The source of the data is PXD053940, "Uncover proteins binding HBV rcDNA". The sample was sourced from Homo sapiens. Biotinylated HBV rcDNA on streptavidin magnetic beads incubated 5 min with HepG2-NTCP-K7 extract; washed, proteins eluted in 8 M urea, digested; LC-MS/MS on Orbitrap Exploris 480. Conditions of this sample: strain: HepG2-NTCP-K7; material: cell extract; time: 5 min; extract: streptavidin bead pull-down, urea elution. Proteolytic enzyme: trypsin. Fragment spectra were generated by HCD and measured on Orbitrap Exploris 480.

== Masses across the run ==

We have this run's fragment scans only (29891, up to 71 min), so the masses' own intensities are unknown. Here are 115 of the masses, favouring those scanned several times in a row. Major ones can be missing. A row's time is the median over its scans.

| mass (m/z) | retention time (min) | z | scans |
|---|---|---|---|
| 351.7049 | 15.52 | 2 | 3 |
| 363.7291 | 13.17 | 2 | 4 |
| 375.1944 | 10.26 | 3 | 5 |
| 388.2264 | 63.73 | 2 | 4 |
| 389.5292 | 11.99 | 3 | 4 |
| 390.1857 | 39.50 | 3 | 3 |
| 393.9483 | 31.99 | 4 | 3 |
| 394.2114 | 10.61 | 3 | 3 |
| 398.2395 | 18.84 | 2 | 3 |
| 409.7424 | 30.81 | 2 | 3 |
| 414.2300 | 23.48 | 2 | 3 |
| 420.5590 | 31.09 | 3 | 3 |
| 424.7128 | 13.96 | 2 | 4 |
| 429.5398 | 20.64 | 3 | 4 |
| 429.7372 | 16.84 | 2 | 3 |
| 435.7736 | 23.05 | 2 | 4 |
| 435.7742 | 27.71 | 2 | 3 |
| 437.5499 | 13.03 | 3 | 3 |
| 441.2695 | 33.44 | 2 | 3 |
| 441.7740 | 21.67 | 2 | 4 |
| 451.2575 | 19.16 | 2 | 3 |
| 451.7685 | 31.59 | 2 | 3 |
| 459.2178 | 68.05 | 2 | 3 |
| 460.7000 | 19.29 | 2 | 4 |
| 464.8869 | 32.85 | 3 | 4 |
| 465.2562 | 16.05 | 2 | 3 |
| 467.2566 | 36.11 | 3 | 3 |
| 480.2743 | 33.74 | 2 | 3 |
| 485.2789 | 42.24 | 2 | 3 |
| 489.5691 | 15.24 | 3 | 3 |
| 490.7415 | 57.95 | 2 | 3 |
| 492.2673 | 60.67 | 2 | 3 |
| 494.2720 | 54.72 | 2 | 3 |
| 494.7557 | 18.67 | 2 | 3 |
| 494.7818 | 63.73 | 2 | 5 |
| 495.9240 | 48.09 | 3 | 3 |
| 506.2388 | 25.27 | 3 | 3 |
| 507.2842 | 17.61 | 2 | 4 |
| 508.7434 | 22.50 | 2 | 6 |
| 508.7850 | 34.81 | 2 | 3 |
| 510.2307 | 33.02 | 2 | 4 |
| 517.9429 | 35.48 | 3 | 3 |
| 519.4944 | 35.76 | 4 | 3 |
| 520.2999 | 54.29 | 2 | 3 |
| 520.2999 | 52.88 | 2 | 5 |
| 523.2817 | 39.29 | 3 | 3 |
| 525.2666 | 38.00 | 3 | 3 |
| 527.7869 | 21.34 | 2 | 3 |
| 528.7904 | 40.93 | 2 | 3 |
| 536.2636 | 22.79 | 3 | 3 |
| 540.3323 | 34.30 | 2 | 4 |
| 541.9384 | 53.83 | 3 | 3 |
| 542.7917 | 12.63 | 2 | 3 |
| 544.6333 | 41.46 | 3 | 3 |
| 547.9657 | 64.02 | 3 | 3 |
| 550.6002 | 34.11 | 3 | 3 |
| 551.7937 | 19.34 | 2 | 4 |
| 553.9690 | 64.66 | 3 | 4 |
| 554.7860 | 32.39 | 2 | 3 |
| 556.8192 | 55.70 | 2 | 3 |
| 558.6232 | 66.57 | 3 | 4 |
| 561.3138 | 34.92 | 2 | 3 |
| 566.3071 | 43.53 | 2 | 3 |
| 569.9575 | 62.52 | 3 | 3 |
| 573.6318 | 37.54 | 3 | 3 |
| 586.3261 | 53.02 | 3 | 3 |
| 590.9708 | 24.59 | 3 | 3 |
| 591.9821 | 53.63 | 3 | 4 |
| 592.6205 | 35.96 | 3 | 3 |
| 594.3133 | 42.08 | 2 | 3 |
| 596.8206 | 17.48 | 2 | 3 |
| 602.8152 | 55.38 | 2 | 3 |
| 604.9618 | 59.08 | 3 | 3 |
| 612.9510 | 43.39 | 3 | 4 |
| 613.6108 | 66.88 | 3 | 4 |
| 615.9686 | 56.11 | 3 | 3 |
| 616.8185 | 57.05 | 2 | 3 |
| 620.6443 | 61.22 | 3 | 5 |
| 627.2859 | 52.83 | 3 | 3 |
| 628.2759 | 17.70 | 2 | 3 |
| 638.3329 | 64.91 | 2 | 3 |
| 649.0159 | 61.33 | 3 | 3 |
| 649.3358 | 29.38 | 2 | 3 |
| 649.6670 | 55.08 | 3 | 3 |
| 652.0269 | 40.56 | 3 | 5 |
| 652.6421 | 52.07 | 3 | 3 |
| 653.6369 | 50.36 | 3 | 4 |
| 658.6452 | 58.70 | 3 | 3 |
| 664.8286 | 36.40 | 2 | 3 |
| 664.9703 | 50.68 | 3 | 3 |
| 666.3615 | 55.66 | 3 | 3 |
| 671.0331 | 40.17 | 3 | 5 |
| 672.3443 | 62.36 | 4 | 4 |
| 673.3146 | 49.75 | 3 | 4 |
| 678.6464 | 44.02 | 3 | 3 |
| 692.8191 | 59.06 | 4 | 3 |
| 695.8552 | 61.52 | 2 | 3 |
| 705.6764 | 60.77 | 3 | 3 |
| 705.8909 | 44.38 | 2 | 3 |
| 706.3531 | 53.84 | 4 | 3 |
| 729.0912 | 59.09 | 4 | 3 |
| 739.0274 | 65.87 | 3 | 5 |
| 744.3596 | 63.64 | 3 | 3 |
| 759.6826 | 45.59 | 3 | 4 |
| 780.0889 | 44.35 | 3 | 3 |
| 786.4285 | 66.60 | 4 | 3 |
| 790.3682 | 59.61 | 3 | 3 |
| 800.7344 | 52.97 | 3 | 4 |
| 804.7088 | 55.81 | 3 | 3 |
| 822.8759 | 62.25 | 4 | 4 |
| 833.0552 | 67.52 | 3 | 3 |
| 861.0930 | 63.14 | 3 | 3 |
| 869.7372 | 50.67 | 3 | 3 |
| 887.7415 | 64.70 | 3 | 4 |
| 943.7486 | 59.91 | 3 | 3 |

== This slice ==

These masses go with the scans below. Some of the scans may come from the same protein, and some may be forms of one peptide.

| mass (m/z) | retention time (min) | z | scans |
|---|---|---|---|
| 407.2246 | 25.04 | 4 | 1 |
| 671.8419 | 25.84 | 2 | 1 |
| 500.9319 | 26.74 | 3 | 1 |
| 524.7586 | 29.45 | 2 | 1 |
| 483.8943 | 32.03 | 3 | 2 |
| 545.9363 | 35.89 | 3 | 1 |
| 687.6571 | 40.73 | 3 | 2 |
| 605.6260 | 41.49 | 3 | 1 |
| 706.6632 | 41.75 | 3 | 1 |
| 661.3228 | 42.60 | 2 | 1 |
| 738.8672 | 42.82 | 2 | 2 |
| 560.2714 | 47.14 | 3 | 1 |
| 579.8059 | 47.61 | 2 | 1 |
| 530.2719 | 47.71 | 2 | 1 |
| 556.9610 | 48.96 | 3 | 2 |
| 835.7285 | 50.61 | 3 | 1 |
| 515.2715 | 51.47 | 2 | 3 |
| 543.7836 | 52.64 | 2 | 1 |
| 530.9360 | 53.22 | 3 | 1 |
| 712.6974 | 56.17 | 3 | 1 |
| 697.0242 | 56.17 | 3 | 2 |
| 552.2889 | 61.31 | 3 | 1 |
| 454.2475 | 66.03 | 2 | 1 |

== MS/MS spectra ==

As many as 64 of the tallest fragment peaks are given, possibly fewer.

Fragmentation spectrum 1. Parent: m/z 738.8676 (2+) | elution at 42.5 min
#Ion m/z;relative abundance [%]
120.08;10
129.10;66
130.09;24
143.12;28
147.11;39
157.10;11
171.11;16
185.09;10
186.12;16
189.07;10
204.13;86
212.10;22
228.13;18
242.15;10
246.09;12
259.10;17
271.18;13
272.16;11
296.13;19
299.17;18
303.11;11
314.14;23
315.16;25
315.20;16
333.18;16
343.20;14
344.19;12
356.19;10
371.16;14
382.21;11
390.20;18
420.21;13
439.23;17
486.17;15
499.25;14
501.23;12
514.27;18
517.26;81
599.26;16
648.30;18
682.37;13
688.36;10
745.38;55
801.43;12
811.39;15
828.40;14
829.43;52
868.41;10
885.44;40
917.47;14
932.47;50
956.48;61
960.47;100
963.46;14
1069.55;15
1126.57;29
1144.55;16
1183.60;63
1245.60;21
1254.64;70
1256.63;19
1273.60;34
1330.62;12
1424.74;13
Peptide call: (carb)-ISNRPAFMPSEGK [45%]; (carb)-LSNRPAFMPSEGK [45%]
Mass alone cannot separate the I and L versions.
Ion assignments (best match): Imm-F = 120.08; a1 = 129.10; y1-NH3 = 130.09; y1 = 147.11; b1 = 157.10; internal-PS = 185.09; y2-H2O = 186.12; y2 = 204.13; y3-H2O = 315.16; y3 = 333.18; y4 = 420.21; y5-H2O = 499.25; b4 = 514.27; y5 = 517.26; y6 = 648.30; b6 = 682.37; a7 = 801.43; b7 = 829.43; a8 = 932.47; b8 = 960.47; y9 = 963.46; b10 = 1144.55; a11 = 1245.60; b11 = 1273.60; b12 = 1330.62

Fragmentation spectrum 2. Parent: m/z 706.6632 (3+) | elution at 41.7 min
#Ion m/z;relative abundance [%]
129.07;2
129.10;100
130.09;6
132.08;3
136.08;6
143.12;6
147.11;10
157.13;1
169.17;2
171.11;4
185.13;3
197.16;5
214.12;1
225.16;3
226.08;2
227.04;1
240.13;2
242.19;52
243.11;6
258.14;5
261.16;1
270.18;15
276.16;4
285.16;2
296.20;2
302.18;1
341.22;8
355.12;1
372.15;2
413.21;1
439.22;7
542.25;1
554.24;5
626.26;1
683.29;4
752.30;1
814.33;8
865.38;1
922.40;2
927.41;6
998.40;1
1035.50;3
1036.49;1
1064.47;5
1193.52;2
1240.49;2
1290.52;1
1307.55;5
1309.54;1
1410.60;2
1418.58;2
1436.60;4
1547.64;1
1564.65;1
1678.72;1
Peptide call: (cam)-VLAVNQENEHLMEDYEK [75%]; other [25%]
Ion assignments: a1 = 129.10; y1-NH3 = 130.09; Imm-Y = 136.08; internal-AV-CO = 143.12; y1 = 147.11; internal-LA-CO = 157.13; internal-AV = 171.11; internal-LA = 185.13; internal-VN = 214.12; a2 = 242.19; internal-NQ = 243.11; y2-H2O = 258.14; b2 = 270.18; y2 = 276.16; internal-AVN = 285.16; b3 = 341.22; internal-NQE = 372.15; internal-AVNQ = 413.21; y3 = 439.22; y4 = 554.24; y5 = 683.29; y6 = 814.33; y7 = 927.41; y8 = 1064.47; y9 = 1193.52; y10-NH3 = 1290.52; y10 = 1307.55; y11-H2O = 1418.58; y11 = 1436.60; y12-NH3 = 1547.64; y12 = 1564.65

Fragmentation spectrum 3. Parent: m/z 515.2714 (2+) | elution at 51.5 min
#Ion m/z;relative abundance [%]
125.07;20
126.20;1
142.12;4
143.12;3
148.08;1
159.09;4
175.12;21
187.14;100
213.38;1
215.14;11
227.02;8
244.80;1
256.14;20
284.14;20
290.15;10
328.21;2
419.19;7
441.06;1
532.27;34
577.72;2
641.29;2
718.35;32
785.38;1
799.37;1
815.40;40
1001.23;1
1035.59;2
Peptide call: TIPWLEDR [99%]
Ion assignments: Imm-W = 159.09; y1 = 175.12; a2 = 187.14; b2 = 215.14; internal-PW-CO = 256.14; internal-PW = 284.14; y2 = 290.15; y3 = 419.19; y4 = 532.27; internal-PWLED = 641.29; y5 = 718.35; y6 = 815.40

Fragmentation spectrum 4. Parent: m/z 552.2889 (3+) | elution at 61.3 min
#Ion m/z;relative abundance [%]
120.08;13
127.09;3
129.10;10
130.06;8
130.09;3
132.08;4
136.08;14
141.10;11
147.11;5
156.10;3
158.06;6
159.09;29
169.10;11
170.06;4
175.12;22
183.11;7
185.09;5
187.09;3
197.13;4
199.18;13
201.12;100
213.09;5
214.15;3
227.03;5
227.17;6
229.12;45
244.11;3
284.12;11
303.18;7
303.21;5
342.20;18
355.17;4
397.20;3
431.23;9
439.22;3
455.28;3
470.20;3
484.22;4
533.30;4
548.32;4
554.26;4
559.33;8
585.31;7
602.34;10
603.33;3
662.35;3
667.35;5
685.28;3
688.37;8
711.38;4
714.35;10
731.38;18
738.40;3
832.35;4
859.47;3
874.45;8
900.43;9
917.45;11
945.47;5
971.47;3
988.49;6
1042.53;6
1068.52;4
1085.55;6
Peptide call: DLLLDPAWEK(carb)QQR [90%]
Ion assignments: internal-PA-CO = 141.10; Imm-W = 159.09; internal-PA = 169.10; y1 = 175.12; internal-DP-CO = 185.09; internal-LL-CO = 199.18; a2 = 201.12; internal-DP = 213.09; internal-LL = 227.17; b2 = 229.12; internal-DPA = 284.12; y2 = 303.18; b3 = 342.20; internal-PAW = 355.17; y3 = 431.23; b4 = 455.28; internal-PAWE = 484.22; y4-NH3 = 585.31; y4 = 602.34; y5-NH3 = 714.35; y5 = 731.38; b7 = 738.40; y6-NH3 = 900.43; y6 = 917.45; y7-NH3 = 971.47; y7 = 988.49; y8-NH3 = 1068.52; y8 = 1085.55

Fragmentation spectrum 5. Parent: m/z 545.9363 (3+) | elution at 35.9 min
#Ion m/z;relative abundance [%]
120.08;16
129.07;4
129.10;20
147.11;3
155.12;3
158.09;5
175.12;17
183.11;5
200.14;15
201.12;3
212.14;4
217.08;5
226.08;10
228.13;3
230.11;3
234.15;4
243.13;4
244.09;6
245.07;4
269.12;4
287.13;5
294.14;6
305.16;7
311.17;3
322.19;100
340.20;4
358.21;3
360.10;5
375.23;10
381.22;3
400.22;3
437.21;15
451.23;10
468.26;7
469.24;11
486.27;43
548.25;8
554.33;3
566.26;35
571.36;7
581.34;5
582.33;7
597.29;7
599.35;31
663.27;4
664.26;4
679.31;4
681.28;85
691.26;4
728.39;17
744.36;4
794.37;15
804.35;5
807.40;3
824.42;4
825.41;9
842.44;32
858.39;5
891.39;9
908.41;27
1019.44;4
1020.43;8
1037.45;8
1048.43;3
Peptide call: KAGTQIENIDEDFR [99%]
Ion assignments: b3-H2O 2+ = 120.08; internal-AG = 129.07; y1-NH3 = 158.09; y1 = 175.12; b2-NH3 = 183.11; b2 = 200.14; internal-DE-CO = 217.08; internal-EN-H2O = 226.08; internal-NI = 228.13; internal-TQ = 230.11; internal-IE = 243.13; internal-EN = 244.09; internal-DE = 245.07; internal-GTQ-H2O = 269.12; internal-GTQ = 287.13; y2-NH3 = 305.16; y2 = 322.19; b4 = 358.21; internal-DED = 360.10; internal-GTQI = 400.22; y3 = 437.21; b5-H2O = 468.26; b5-NH3 = 469.24; b5 = 486.27; y4-H2O = 548.25; y4 = 566.26; a6 = 571.36; b6-H2O = 581.34; b6-NH3 = 582.33; b6 = 599.35; y5-H2O = 663.27; y5-NH3 = 664.26; y5 = 681.28; b7 = 728.39; y6 = 794.37; b8-H2O = 824.42; b8-NH3 = 825.41; b8 = 842.44; y7-NH3 = 891.39; y7 = 908.41; y8-H2O = 1019.44; y8-NH3 = 1020.43; y8 = 1037.45

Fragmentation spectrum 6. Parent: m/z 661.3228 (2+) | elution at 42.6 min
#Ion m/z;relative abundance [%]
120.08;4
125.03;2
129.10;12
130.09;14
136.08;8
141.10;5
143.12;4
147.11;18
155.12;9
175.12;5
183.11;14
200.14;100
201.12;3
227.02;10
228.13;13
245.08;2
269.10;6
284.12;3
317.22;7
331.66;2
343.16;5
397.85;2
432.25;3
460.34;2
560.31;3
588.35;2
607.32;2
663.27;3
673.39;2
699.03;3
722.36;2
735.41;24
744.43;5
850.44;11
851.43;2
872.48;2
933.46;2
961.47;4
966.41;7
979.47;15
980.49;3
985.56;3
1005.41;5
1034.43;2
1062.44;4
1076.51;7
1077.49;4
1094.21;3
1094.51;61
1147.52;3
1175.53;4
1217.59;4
Peptide call: NIDEDFRDGLK [99%]
Ion assignments: Imm-F = 120.08; y1-H2O = 129.10; y1-NH3 = 130.09; y1 = 147.11; a2 = 200.14; b2 = 228.13; internal-DE = 245.08; y3 = 317.22; b3 = 343.16; y4 = 432.25; y5 = 588.35; y6 = 735.41; y7 = 850.44; y8-H2O = 961.47; y8 = 979.47; b8 = 1005.41; b9 = 1062.44; y9-H2O = 1076.51; y9-NH3 = 1077.49; y9 = 1094.51; b10 = 1175.53

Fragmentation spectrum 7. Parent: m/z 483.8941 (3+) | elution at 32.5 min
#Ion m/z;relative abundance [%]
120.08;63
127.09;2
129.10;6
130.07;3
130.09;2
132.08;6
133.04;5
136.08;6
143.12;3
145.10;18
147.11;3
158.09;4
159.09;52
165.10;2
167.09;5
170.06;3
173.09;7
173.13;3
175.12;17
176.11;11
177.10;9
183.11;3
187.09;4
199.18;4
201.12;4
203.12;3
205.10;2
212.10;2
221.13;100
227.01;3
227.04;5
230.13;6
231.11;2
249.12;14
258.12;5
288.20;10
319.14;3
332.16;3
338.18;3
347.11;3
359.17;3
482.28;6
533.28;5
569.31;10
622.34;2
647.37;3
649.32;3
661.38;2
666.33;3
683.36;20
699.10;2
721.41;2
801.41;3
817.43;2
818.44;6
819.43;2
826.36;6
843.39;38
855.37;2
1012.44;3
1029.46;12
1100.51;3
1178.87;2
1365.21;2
Peptide call: TFTAWC(cam)NSH(cam)LR [90%]
Ion assignments: Imm-F = 120.08; Imm-C(cam) = 133.04; internal-TA-CO = 145.10; Imm-W = 159.09; internal-TA = 173.09; y1 = 175.12; a2 = 221.13; internal-AW-CO = 230.13; b2-H2O = 231.11; b2 = 249.12; internal-AW = 258.12; y2 = 288.20; b3-H2O = 332.16; internal-WC(cam) = 347.11; internal-TAW = 359.17; y3 = 482.28; y4 = 569.31; y5-NH3 = 666.33; y5 = 683.36; y6-NH3 = 826.36; y6 = 843.39; y7-NH3 = 1012.44; y7 = 1029.46; y8 = 1100.51

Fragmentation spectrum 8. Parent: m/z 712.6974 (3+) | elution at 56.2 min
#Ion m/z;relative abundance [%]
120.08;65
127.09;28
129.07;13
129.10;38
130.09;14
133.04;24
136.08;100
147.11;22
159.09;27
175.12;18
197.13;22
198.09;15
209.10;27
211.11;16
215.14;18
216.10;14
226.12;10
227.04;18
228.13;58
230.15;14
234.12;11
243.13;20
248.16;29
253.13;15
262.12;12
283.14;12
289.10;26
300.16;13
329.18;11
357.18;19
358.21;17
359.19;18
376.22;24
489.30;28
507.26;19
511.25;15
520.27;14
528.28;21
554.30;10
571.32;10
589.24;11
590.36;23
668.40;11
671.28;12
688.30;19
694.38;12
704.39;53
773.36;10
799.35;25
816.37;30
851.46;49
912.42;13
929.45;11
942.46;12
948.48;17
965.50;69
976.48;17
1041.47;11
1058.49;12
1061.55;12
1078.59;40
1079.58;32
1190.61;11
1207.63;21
Peptide call: VQEK(carb)C(cam)QLEINFNTLQTK [90%]
Ion assignments: Imm-F = 120.08; y1-H2O = 129.10; y1-NH3 = 130.09; Imm-C(cam) = 133.04; y1 = 147.11; internal-TL-H2O = 197.13; internal-NT-H2O = 198.09; b2-NH3 = 211.11; internal-TL = 215.14; internal-NT = 216.10; b2 = 228.13; y2-H2O = 230.15; internal-NF-CO = 234.12; internal-LE = 243.13; y2 = 248.16; internal-NF = 262.12; internal-C(cam)Q = 289.10; a3 = 329.18; b3 = 357.18; y3-H2O = 358.21; y3-NH3 = 359.19; y3 = 376.22; y4 = 489.30; b4-NH3 = 511.25; b4 = 528.28; internal-QEK(carb)C(cam) = 589.24; b5-NH3 = 671.28; y6 = 704.39; b6-NH3 = 799.35; b6 = 816.37; y7 = 851.46; b7-NH3 = 912.42; b7 = 929.45; y8-NH3 = 948.48; y8 = 965.50; b8-NH3 = 1041.47; b8 = 1058.49; y9-NH3 = 1061.55; y9 = 1078.59; y10-NH3 = 1190.61; y10 = 1207.63

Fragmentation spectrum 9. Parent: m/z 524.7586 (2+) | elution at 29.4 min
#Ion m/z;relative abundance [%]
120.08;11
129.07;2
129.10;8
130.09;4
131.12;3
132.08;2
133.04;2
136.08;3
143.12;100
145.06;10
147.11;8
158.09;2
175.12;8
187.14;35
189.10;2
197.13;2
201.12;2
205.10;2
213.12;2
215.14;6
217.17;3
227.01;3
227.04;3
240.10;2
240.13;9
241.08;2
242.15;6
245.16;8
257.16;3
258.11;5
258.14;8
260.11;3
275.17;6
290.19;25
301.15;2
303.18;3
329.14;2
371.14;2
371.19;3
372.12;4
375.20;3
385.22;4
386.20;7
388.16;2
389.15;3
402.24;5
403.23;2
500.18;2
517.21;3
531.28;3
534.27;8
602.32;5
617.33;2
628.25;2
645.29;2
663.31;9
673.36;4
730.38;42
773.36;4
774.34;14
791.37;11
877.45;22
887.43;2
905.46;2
Peptide call: (carb)-TIQEMQQK [90%]
Ion assignments: y1-H2O = 129.10; y1-NH3 = 130.09; b1 = 145.06; y1 = 147.11; b2-H2O = 240.13; y2-H2O = 257.16; b2 = 258.14; y2 = 275.17; internal-IQE = 371.19; y3-H2O = 385.22; b3 = 386.20; internal-MQQ = 388.16; y3 = 403.23; internal-QEMQ = 517.21; y4 = 534.27; y5 = 663.31; y6-H2O = 773.36; b6 = 774.34; y6 = 791.37; y7-NH3 = 887.43

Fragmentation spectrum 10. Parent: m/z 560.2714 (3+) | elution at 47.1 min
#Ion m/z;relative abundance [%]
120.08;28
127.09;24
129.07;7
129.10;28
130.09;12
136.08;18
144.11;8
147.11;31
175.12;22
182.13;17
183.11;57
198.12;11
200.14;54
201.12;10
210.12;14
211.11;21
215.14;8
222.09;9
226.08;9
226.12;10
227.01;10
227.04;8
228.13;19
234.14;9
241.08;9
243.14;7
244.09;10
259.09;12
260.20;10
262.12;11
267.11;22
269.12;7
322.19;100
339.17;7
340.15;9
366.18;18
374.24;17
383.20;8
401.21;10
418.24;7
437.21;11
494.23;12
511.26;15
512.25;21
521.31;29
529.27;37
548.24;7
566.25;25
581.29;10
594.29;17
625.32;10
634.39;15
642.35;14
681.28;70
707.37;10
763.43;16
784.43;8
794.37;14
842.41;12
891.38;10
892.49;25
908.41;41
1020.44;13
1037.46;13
Against scan 5, this peptide measures about 43.01 Da heavier. Shared peaks include scan 5's y1, y2, y3, y4, y5, y6, y7 and y8. Moved by the same mass: scan 5's b2 to 243.14, b4 to 401.21, b5 to 529.27, b6 to 642.35.
Peptide call: (carb)-KAGTQIENIDEDFR [80%]; other [20%]
Ion assignments: Imm-F = 120.08; internal-AG = 129.07; a1 = 144.11; y1 = 175.12; internal-NI-CO = 200.14; internal-EN-H2O = 226.08; b2-NH3 = 226.12; internal-NI = 228.13; b2 = 243.14; internal-EN = 244.09; y2 = 322.19; b4-H2O = 383.20; b4 = 401.21; y3 = 437.21; b5-H2O = 511.26; b5-NH3 = 512.25; b5 = 529.27; y4-H2O = 548.24; y4 = 566.25; b6-NH3 = 625.32; b6 = 642.35; y5 = 681.28; y6 = 794.37; y7-NH3 = 891.38; y7 = 908.41; y8 = 1037.46

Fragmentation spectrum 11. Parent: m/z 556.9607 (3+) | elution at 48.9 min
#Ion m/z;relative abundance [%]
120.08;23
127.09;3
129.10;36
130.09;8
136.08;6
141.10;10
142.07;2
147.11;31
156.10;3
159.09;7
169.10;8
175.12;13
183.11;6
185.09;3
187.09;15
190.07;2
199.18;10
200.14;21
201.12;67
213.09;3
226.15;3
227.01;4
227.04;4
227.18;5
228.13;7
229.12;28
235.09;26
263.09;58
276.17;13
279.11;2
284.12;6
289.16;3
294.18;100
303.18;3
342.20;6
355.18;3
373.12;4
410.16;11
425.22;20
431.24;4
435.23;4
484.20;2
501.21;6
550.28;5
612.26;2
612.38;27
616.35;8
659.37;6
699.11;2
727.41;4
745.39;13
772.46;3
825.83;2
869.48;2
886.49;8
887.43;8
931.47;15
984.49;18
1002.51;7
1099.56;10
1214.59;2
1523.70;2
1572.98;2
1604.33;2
Relative to scan 4, the neutral mass is about 14.02 Da heavier. The peaks in common include that scan's b2, b3, y1, y2 and y3. Shifted by that mass: that scan's y4 to 616.35, y5 to 745.39, y6 to 931.47, y7 to 1002.51, y8 to 1099.56.
Peptide call: DLLLDPAWEK(cam)QQR [75%]; other [25%]
Ion assignments: Imm-W = 159.09; y1 = 175.12; a2 = 201.12; b2 = 229.12; internal-DPA = 284.12; y2 = 303.18; b3 = 342.20; internal-PAW = 355.18; y3 = 431.24; y8 2+ = 550.28; y4 = 616.35; y5 = 745.39; y6 = 931.47; y7-H2O = 984.49; y7 = 1002.51; y8 = 1099.56; y9 = 1214.59

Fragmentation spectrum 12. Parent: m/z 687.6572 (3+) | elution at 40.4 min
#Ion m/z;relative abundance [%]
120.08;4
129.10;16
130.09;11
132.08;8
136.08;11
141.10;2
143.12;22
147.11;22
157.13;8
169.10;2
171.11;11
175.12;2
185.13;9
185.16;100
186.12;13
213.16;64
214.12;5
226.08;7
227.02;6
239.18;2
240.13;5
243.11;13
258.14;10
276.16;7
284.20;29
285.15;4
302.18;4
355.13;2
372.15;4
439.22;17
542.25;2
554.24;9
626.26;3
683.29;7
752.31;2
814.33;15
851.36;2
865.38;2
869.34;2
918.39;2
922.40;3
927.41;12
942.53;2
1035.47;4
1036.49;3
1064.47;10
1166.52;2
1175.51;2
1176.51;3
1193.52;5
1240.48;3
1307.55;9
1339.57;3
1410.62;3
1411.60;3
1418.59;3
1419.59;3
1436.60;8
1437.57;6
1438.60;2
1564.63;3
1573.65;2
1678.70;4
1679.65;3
Peptide call: VLAVNQENEHLMEDYEK [99%]
Ion assignments: y1-H2O = 129.10; y1-NH3 = 130.09; Imm-Y = 136.08; internal-AV-CO = 143.12; y1 = 147.11; internal-LA-CO = 157.13; internal-AV = 171.11; internal-LA = 185.13; a2 = 185.16; internal-VN-CO = 186.12; b2 = 213.16; internal-VN = 214.12; internal-NQ = 243.11; y2-H2O = 258.14; y2 = 276.16; b3 = 284.20; internal-AVN = 285.15; internal-NQE = 372.15; y3 = 439.22; y4 = 554.24; y5 = 683.29; y6 = 814.33; y7 = 927.41; y8 = 1064.47; y9-H2O = 1175.51; y9-H2O 13C = 1176.51; y9 = 1193.52; y10 = 1307.55; y11-H2O = 1418.59; y11-H2O 13C = 1419.59; y11 = 1436.60; y13 = 1678.70

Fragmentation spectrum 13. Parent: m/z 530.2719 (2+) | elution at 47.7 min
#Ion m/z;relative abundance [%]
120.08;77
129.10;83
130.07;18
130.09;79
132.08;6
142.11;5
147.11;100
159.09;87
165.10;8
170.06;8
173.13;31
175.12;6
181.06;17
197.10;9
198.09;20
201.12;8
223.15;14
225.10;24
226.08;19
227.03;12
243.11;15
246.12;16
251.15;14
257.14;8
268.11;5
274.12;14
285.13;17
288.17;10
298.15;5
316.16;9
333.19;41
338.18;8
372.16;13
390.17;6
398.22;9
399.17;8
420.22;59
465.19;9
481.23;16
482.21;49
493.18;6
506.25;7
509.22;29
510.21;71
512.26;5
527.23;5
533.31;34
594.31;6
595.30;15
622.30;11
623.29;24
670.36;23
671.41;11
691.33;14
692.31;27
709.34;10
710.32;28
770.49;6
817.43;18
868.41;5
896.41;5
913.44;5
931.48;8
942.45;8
Peptide call: QNFHISWK [99%]
Ion assignments: Imm-F = 120.08; y1-H2O = 129.10; y1-NH3 = 130.09; y1 = 147.11; Imm-W = 159.09; internal-IS-CO = 173.13; internal-IS = 201.12; internal-HI-CO = 223.15; b2-H2O = 225.10; b2-NH3 = 226.08; b2 = 243.11; internal-SW-CO = 246.12; internal-HI = 251.15; internal-FH-CO = 257.14; internal-SW = 274.12; internal-FH = 285.13; y2-NH3 = 316.16; y2 = 333.19; internal-HIS = 338.18; b3-H2O = 372.16; b3 = 390.17; internal-FHI = 398.22; internal-NFH = 399.17; y3 = 420.22; b4-H2O = 509.22; b4-NH3 = 510.21; internal-NFHI = 512.26; b4 = 527.23; y4 = 533.31; b5-H2O = 622.30; b5-NH3 = 623.29; y5 = 670.36; b6-H2O = 709.34; b6-NH3 = 710.32; y6 = 817.43; y7 = 931.48

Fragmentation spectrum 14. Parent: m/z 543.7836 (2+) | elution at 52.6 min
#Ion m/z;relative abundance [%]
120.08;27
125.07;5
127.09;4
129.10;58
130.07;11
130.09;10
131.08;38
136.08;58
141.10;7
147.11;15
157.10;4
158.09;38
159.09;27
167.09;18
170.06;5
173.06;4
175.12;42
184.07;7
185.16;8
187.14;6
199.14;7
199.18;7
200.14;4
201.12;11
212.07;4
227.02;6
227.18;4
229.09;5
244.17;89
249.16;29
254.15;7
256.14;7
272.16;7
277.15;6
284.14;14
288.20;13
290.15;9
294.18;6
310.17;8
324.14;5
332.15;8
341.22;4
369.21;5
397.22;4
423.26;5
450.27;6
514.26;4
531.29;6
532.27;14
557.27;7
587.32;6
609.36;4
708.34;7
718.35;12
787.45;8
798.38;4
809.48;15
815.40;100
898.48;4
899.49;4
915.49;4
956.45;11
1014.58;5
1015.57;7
Compared with scan 3, this peptide measures about 57.02 Da heavier. Shared peaks include scan 3's y1, y2, y4, y5 and y6. Shifted by that mass: that scan's b2 to 272.16.
Peptide call: (cam)-TIPWLEDR [65%]; other [35%]
Ion assignments: a1 = 131.08; y1-NH3 = 158.09; Imm-W = 159.09; y1 = 175.12; a2 = 244.17; b2-H2O = 254.15; internal-PW-CO = 256.14; b2 = 272.16; internal-PW = 284.14; y2 = 290.15; a3 = 341.22; b3 = 369.21; internal-IPW = 397.22; y4-H2O = 514.26; y4 = 532.27; y5 = 718.35; y6-NH3 = 798.38; y6 = 815.40

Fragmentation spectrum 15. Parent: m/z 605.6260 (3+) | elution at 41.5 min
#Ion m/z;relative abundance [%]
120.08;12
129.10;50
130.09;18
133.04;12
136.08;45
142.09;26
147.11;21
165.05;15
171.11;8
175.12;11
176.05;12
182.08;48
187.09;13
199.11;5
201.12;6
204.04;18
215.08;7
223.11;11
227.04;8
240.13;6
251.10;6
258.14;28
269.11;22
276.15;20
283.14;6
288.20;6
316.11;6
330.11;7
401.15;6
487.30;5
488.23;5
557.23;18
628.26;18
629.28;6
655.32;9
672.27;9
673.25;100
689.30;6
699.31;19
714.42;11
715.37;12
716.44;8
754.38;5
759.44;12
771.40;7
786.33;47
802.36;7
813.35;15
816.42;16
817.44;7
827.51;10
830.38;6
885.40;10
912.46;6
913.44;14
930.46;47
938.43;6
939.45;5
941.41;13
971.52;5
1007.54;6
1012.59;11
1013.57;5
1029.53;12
Peptide call: M(ox)LD(-h2o)AEDIVNTARPDEK [30%]; M(ox)LDAED(-h2o)IVNTARPDEK [30%]; M(ox)LDAE(-h2o)DIVNTARPDEK [25%]
Too few site-determining ions to place the modification firmly.
Ion assignments (best match): y1-H2O = 129.10; y1-NH3 = 130.09; y1 = 147.11; y3-H2O 2+ = 187.09; y2-H2O = 258.14; y2 = 276.15; internal-AED = 316.11; y4 = 488.23; b6 = 673.25; y6 = 715.37; b7 = 786.33; y7 = 816.42; b8 = 885.40; y8-H2O = 912.46; y8-NH3 = 913.44; y8 = 930.46; y9 = 1029.53

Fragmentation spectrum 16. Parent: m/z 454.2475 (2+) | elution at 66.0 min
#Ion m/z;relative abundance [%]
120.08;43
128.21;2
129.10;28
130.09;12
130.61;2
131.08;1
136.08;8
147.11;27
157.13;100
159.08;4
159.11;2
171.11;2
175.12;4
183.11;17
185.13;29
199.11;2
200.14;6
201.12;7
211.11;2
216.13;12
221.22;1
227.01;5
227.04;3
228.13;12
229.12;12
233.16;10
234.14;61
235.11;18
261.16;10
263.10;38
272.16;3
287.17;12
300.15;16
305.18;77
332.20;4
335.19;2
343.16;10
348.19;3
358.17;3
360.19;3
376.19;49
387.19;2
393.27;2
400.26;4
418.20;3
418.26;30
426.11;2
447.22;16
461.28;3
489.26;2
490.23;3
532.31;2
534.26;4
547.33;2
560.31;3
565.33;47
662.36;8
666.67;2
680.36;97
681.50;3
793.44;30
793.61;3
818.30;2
Peptide call: (carb)-ALDFIASK [85%]; other [15%]
Ion assignments: Imm-F = 120.08; y1-H2O = 129.10; y1-NH3 = 130.09; internal-AS-CO = 131.08; y1 = 147.11; internal-IA-CO = 157.13; internal-AS = 159.08; internal-IA = 185.13; a2 = 200.14; y4-NH3 2+ = 201.12; y2-H2O = 216.13; b2 = 228.13; internal-LD = 229.12; internal-FI-CO = 233.16; y2 = 234.14; internal-DF-CO = 235.11; internal-FI = 261.16; internal-DF = 263.10; internal-IAS = 272.16; y3-H2O = 287.17; y3 = 305.18; internal-FIA = 332.20; b3 = 343.16; internal-LDF = 376.19; y4-H2O = 400.26; y4 = 418.26; internal-DFIA = 447.22; b4 = 490.23; y5-H2O = 547.33; y5 = 565.33; y6 = 680.36; y7 = 793.44

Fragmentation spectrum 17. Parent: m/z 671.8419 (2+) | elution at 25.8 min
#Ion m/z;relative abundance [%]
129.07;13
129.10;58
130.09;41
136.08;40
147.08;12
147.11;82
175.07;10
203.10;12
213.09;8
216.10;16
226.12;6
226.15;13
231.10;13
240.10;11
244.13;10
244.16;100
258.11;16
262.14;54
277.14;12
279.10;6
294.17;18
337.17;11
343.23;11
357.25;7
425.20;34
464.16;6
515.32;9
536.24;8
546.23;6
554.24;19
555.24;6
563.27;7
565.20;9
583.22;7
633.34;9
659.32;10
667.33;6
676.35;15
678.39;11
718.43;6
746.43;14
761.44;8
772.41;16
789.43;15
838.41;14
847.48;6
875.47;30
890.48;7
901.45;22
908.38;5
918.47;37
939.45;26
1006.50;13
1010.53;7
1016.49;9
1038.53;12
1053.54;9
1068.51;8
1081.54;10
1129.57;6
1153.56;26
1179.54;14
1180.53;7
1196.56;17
Peptide call: (carb)-HRPELIEYDK [85%]; other [15%]
Ion assignments: y1-H2O = 129.10; y1-NH3 = 130.09; Imm-Y = 136.08; y1 = 147.11; y2-H2O = 244.13; y2 = 262.14; internal-YD = 279.10; b2 = 337.17; y3 = 425.20; y4-H2O = 536.24; b4-NH3 = 546.23; y4 = 554.24; b4 = 563.27; b5-NH3 = 659.32; y5 = 667.33; b5 = 676.35; a6 = 761.44; b6-NH3 = 772.41; b6 = 789.43; a7 = 890.48; b7-NH3 = 901.45; b7 = 918.47; y8 = 1006.50; b8 = 1081.54; b9-NH3 = 1179.54; b9 = 1196.56

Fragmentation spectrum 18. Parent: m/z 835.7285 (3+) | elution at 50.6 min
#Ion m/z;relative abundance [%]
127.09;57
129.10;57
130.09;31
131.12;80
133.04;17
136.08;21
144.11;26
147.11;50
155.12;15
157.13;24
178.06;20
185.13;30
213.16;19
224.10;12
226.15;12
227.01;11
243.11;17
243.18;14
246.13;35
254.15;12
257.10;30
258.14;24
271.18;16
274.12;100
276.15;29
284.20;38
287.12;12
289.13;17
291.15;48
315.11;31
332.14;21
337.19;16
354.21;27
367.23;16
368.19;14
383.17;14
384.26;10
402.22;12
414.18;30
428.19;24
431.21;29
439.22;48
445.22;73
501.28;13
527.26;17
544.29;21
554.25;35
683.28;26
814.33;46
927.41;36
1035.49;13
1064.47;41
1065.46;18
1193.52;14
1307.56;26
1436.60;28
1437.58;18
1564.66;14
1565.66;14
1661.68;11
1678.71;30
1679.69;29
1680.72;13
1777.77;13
Relative to scan 12, this peptide measures about 444.21 Da heavier. Recurring here: scan 12's y5, y6, y7, y8, y9, y10, y11 and y13.
Peptide call: IC(cam)K(carb)VLAVNQENEHLMEDYEK [90%]
Ion assignments: y1-H2O = 129.10; y1-NH3 = 130.09; Imm-C(cam) = 133.04; Imm-Y = 136.08; y1 = 147.11; internal-LA-CO = 157.13; internal-LA = 185.13; internal-VL = 213.16; internal-NQ = 243.11; internal-K(carb)V-CO = 243.18; a2 = 246.13; y2-H2O = 258.14; internal-K(carb)V = 271.18; b2 = 274.12; y2 = 276.15; internal-VLA = 284.20; internal-C(cam)K(carb) = 332.14; internal-K(carb)VL = 384.26; b3-NH3 = 428.19; internal-C(cam)K(carb)V = 431.21; y3 = 439.22; b3 = 445.22; b4-NH3 = 527.26; b4 = 544.29; y4 = 554.25; y5 = 683.28; y6 = 814.33; y7 = 927.41; y8 = 1064.47; y9 = 1193.52; y10 = 1307.56; y11 = 1436.60; y12 = 1564.66; y12 13C = 1565.66; y13-NH3 = 1661.68; y13 = 1678.71; y14 = 1777.77

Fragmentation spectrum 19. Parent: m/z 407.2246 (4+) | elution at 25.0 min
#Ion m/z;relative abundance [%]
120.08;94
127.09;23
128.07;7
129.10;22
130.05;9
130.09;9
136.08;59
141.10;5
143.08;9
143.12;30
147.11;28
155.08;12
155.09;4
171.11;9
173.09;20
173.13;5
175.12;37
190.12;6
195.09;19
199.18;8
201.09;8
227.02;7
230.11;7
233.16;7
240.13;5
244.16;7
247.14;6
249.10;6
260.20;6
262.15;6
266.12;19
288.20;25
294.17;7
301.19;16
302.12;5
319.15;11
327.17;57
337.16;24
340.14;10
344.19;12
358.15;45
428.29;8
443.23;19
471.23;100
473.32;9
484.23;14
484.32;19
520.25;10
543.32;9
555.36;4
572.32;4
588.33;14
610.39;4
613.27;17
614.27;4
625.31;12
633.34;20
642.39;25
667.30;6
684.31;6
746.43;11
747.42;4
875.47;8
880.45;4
Peptide call: HRPELIEYDK(cam)LR [70%]; other [30%]
Ion assignments: Imm-Y = 136.08; y1 = 175.12; y2 = 288.20; b2 = 294.17; y3 = 473.32; b5 = 633.34; b6 = 746.43; b7 = 875.47; y6 = 880.45

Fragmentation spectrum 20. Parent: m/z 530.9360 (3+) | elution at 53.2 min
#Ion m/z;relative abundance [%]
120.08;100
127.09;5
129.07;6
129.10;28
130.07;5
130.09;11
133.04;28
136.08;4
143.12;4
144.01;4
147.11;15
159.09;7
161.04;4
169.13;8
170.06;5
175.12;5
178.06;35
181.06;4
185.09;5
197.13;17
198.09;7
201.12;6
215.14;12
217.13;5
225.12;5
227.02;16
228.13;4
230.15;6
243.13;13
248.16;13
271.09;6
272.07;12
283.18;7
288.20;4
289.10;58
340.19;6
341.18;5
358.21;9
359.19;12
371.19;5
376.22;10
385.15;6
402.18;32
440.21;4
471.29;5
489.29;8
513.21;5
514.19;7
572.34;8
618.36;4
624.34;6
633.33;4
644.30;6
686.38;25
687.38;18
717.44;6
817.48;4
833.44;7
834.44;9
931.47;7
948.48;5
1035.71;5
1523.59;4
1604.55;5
Peptide call: unknown

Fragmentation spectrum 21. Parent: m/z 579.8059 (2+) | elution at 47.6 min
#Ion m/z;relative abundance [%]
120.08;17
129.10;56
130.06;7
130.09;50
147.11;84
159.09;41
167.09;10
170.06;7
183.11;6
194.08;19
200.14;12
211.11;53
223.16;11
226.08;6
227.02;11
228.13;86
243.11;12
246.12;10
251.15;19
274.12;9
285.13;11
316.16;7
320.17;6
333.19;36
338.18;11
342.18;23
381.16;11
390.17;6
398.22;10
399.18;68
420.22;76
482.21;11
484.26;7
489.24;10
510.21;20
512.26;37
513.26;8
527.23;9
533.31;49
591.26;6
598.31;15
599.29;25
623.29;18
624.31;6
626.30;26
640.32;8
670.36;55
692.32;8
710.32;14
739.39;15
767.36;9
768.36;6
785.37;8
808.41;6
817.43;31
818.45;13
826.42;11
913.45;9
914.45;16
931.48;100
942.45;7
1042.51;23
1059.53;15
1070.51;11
Relative to scan 13, the neutral mass is about 99.07 Da heavier. Recurring here: scan 13's y1, y2, y3, y4, y5, y6 and y7. Shifted by that mass: scan 13's b2 to 342.18 (b3 here), b3 to 489.24 (b4 here), b4 to 626.30 (b5 here).
Peptide call: VQNFHISWK [99%]
Ion assignments: Imm-F = 120.08; y1-H2O = 129.10; y1-NH3 = 130.09; y1 = 147.11; Imm-W = 159.09; a2 = 200.14; b2-NH3 = 211.11; internal-HI-CO = 223.16; b2 = 228.13; internal-QN = 243.11; internal-SW-CO = 246.12; internal-HI = 251.15; internal-SW = 274.12; internal-FH = 285.13; y2-NH3 = 316.16; internal-HIS-H2O = 320.17; y2 = 333.19; internal-HIS = 338.18; b3 = 342.18; internal-QNF = 390.17; internal-FHI = 398.22; internal-NFH = 399.18; y3 = 420.22; b4 = 489.24; internal-NFHI = 512.26; internal-QNFH = 527.23; y4 = 533.31; a5 = 598.31; b5 = 626.30; y5 = 670.36; b6 = 739.39; b7-H2O = 808.41; y6 = 817.43; b7 = 826.42; y7-NH3 = 914.45; y7 = 931.48; y8-NH3 = 1042.51; y8 = 1059.53

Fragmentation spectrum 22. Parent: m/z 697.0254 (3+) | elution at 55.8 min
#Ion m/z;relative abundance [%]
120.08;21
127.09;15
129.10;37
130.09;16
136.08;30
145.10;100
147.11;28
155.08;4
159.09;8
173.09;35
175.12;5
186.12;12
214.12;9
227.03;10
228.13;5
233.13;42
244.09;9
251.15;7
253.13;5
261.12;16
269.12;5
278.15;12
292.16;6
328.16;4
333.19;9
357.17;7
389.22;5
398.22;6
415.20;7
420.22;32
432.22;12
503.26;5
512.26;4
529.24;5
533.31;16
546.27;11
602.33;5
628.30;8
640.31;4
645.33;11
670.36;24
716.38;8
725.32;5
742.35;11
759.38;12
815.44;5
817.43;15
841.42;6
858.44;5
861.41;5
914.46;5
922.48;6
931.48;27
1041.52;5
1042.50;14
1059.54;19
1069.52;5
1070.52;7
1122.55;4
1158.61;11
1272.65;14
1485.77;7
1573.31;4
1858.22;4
Compared with scan 21, the neutral mass is about 930.46 Da heavier. Shared peaks include that scan's y1, y2, y3, y4, y5 and y8. Shifted by that mass: scan 21's b2 to 1158.61 (b10 here), b3 to 1272.65 (b11 here).
Peptide call: TAPYK(carb)NVNVQNFHISWK [90%]
Ion assignments: Imm-F = 120.08; y1-H2O = 129.10; y1-NH3 = 130.09; Imm-Y = 136.08; a2 = 145.10; y1 = 147.11; b2-H2O = 155.08; Imm-W = 159.09; b2 = 173.09; internal-NV-CO = 186.12; internal-NV = 214.12; internal-VQ = 228.13; internal-PY-CO = 233.13; internal-HI = 251.15; internal-PY = 261.12; internal-NVN = 328.16; y2 = 333.19; b4-H2O = 415.20; y3 = 420.22; internal-PYK(carb) = 432.22; internal-NFHI = 512.26; y4 = 533.31; internal-PYK(carb)N = 546.27; b11-NH3 2+ = 628.30; internal-PYK(carb)NV = 645.33; y5 = 670.36; internal-PYK(carb)NVN = 759.38; b7 = 817.43; y7-NH3 = 914.46; b8 = 931.48; y8-H2O = 1041.52; y8-NH3 = 1042.50; y8 = 1059.54; b10 = 1158.61; b11 = 1272.65; y12 = 1485.77

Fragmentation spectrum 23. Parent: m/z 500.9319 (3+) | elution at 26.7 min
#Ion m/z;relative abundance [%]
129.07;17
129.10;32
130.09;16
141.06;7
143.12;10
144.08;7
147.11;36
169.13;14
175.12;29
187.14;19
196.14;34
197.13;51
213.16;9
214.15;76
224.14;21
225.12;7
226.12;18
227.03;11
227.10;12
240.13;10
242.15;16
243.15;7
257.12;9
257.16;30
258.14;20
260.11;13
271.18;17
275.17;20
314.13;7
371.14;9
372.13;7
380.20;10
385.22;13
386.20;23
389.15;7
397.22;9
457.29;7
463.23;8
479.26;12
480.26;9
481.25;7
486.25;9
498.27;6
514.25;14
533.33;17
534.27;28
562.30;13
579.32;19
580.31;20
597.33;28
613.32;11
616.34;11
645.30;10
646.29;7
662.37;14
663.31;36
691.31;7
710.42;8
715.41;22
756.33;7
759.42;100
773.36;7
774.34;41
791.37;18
Compared with scan 9, the neutral mass is about 452.27 Da heavier. Recurring here: that scan's y1, y2, y4, y5 and y6. Shifted by that mass: that scan's b1 to 597.33 (b5 here), b2 to 710.42 (b6 here).
Peptide call: (carb)-VPQKTIQEMQQK [70%]; VPQK(carb)TIQEMQQK [15%]; other [15%]
Too few site-determining ions to place the modification firmly.
Ion assignments (best match): y1-H2O = 129.10; y1-NH3 = 130.09; y1 = 147.11; b2 = 240.13; y2-H2O = 257.16; y2-NH3 = 258.14; y2 = 275.17; internal-QEM-H2O = 371.14; y3-H2O = 385.22; y3-NH3 = 386.20; internal-QEM = 389.15; b4-NH3 = 479.26; y4 = 534.27; b5-H2O = 579.32; b5-NH3 = 580.31; b5 = 597.33; y5-H2O = 645.30; y5-NH3 = 646.29; y5 = 663.31; b6 = 710.42; y6-H2O = 773.36; y6-NH3 = 774.34; y6 = 791.37

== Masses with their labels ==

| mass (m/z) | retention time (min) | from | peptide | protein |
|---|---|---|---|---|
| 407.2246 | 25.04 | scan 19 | HRPELIEYDK(cam)LR (uncertain) | ACTN4, if the peptide is right |
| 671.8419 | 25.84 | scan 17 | (carb)-HRPELIEYDK | ACTN4 |
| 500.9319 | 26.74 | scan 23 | (carb)-VPQKTIQEMQQK (site uncertain) | ACTN4 |
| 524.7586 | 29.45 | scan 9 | (carb)-TIQEMQQK | ACTN4 |
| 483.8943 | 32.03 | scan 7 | TFTAWC(cam)NSH(cam)LR | ACTN4 (or a close relative) |
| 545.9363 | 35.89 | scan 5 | KAGTQIENIDEDFR | ACTN4 |
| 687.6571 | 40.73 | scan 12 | VLAVNQENEHLMEDYEK | ACTN4 |
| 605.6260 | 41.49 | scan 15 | M(ox)LD(-h2o)AEDIVNTARPDEK (site uncertain) | ACTN4 |
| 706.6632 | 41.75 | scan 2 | (cam)-VLAVNQENEHLMEDYEK (uncertain) | ACTN4, if the peptide is right |
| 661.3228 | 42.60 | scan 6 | NIDEDFRDGLK | ACTN4 |
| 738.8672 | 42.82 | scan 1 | (carb)-ISNRPAFMPSEGK (I or L uncertain) | ACTN4 (or a close relative) |
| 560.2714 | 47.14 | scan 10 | (carb)-KAGTQIENIDEDFR (uncertain) | ACTN4, if the peptide is right |
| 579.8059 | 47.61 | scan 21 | VQNFHISWK | ACTN4 |
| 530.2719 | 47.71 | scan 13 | QNFHISWK | ACTN4 (or a close relative) |
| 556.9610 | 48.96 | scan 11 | DLLLDPAWEK(cam)QQR (uncertain) | ACTN4 (or a close relative), if the peptide is right |
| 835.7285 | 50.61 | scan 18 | IC(cam)K(carb)VLAVNQENEHLMEDYEK | ACTN4 |
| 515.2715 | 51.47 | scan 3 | TIPWLEDR | ACTN4 |
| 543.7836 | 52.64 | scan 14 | (cam)-TIPWLEDR (uncertain) | ACTN4, if the peptide is right |
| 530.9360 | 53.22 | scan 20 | unassigned | - |
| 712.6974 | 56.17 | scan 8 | VQEK(carb)C(cam)QLEINFNTLQTK | ACTN4 (or a close relative) |
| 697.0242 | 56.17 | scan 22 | TAPYK(carb)NVNVQNFHISWK | ACTN4 |
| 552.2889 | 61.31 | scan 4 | DLLLDPAWEK(carb)QQR | ACTN4 (or a close relative) |
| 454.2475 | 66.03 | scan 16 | (carb)-ALDFIASK | ACTN4 (or a close relative) |

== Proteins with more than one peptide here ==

- Scans 1, 3, 4, 5, 6, 7, 8, 9, 12, 13, 15, 16, 17, 18, 21, 22 and 23: 17 peptides of Alpha-actinin-4 (ACTN4, O43707). These scans cover residues 41-53, 55-83, 115-122, 177-193, 205-214, 240-255, 281-300, 312-331, 347-363 and 366-378 of its 911 residues. 6 of the peptides could also come from a close relative. Scans 2, 10, 11, 14 and 19 may belong here too.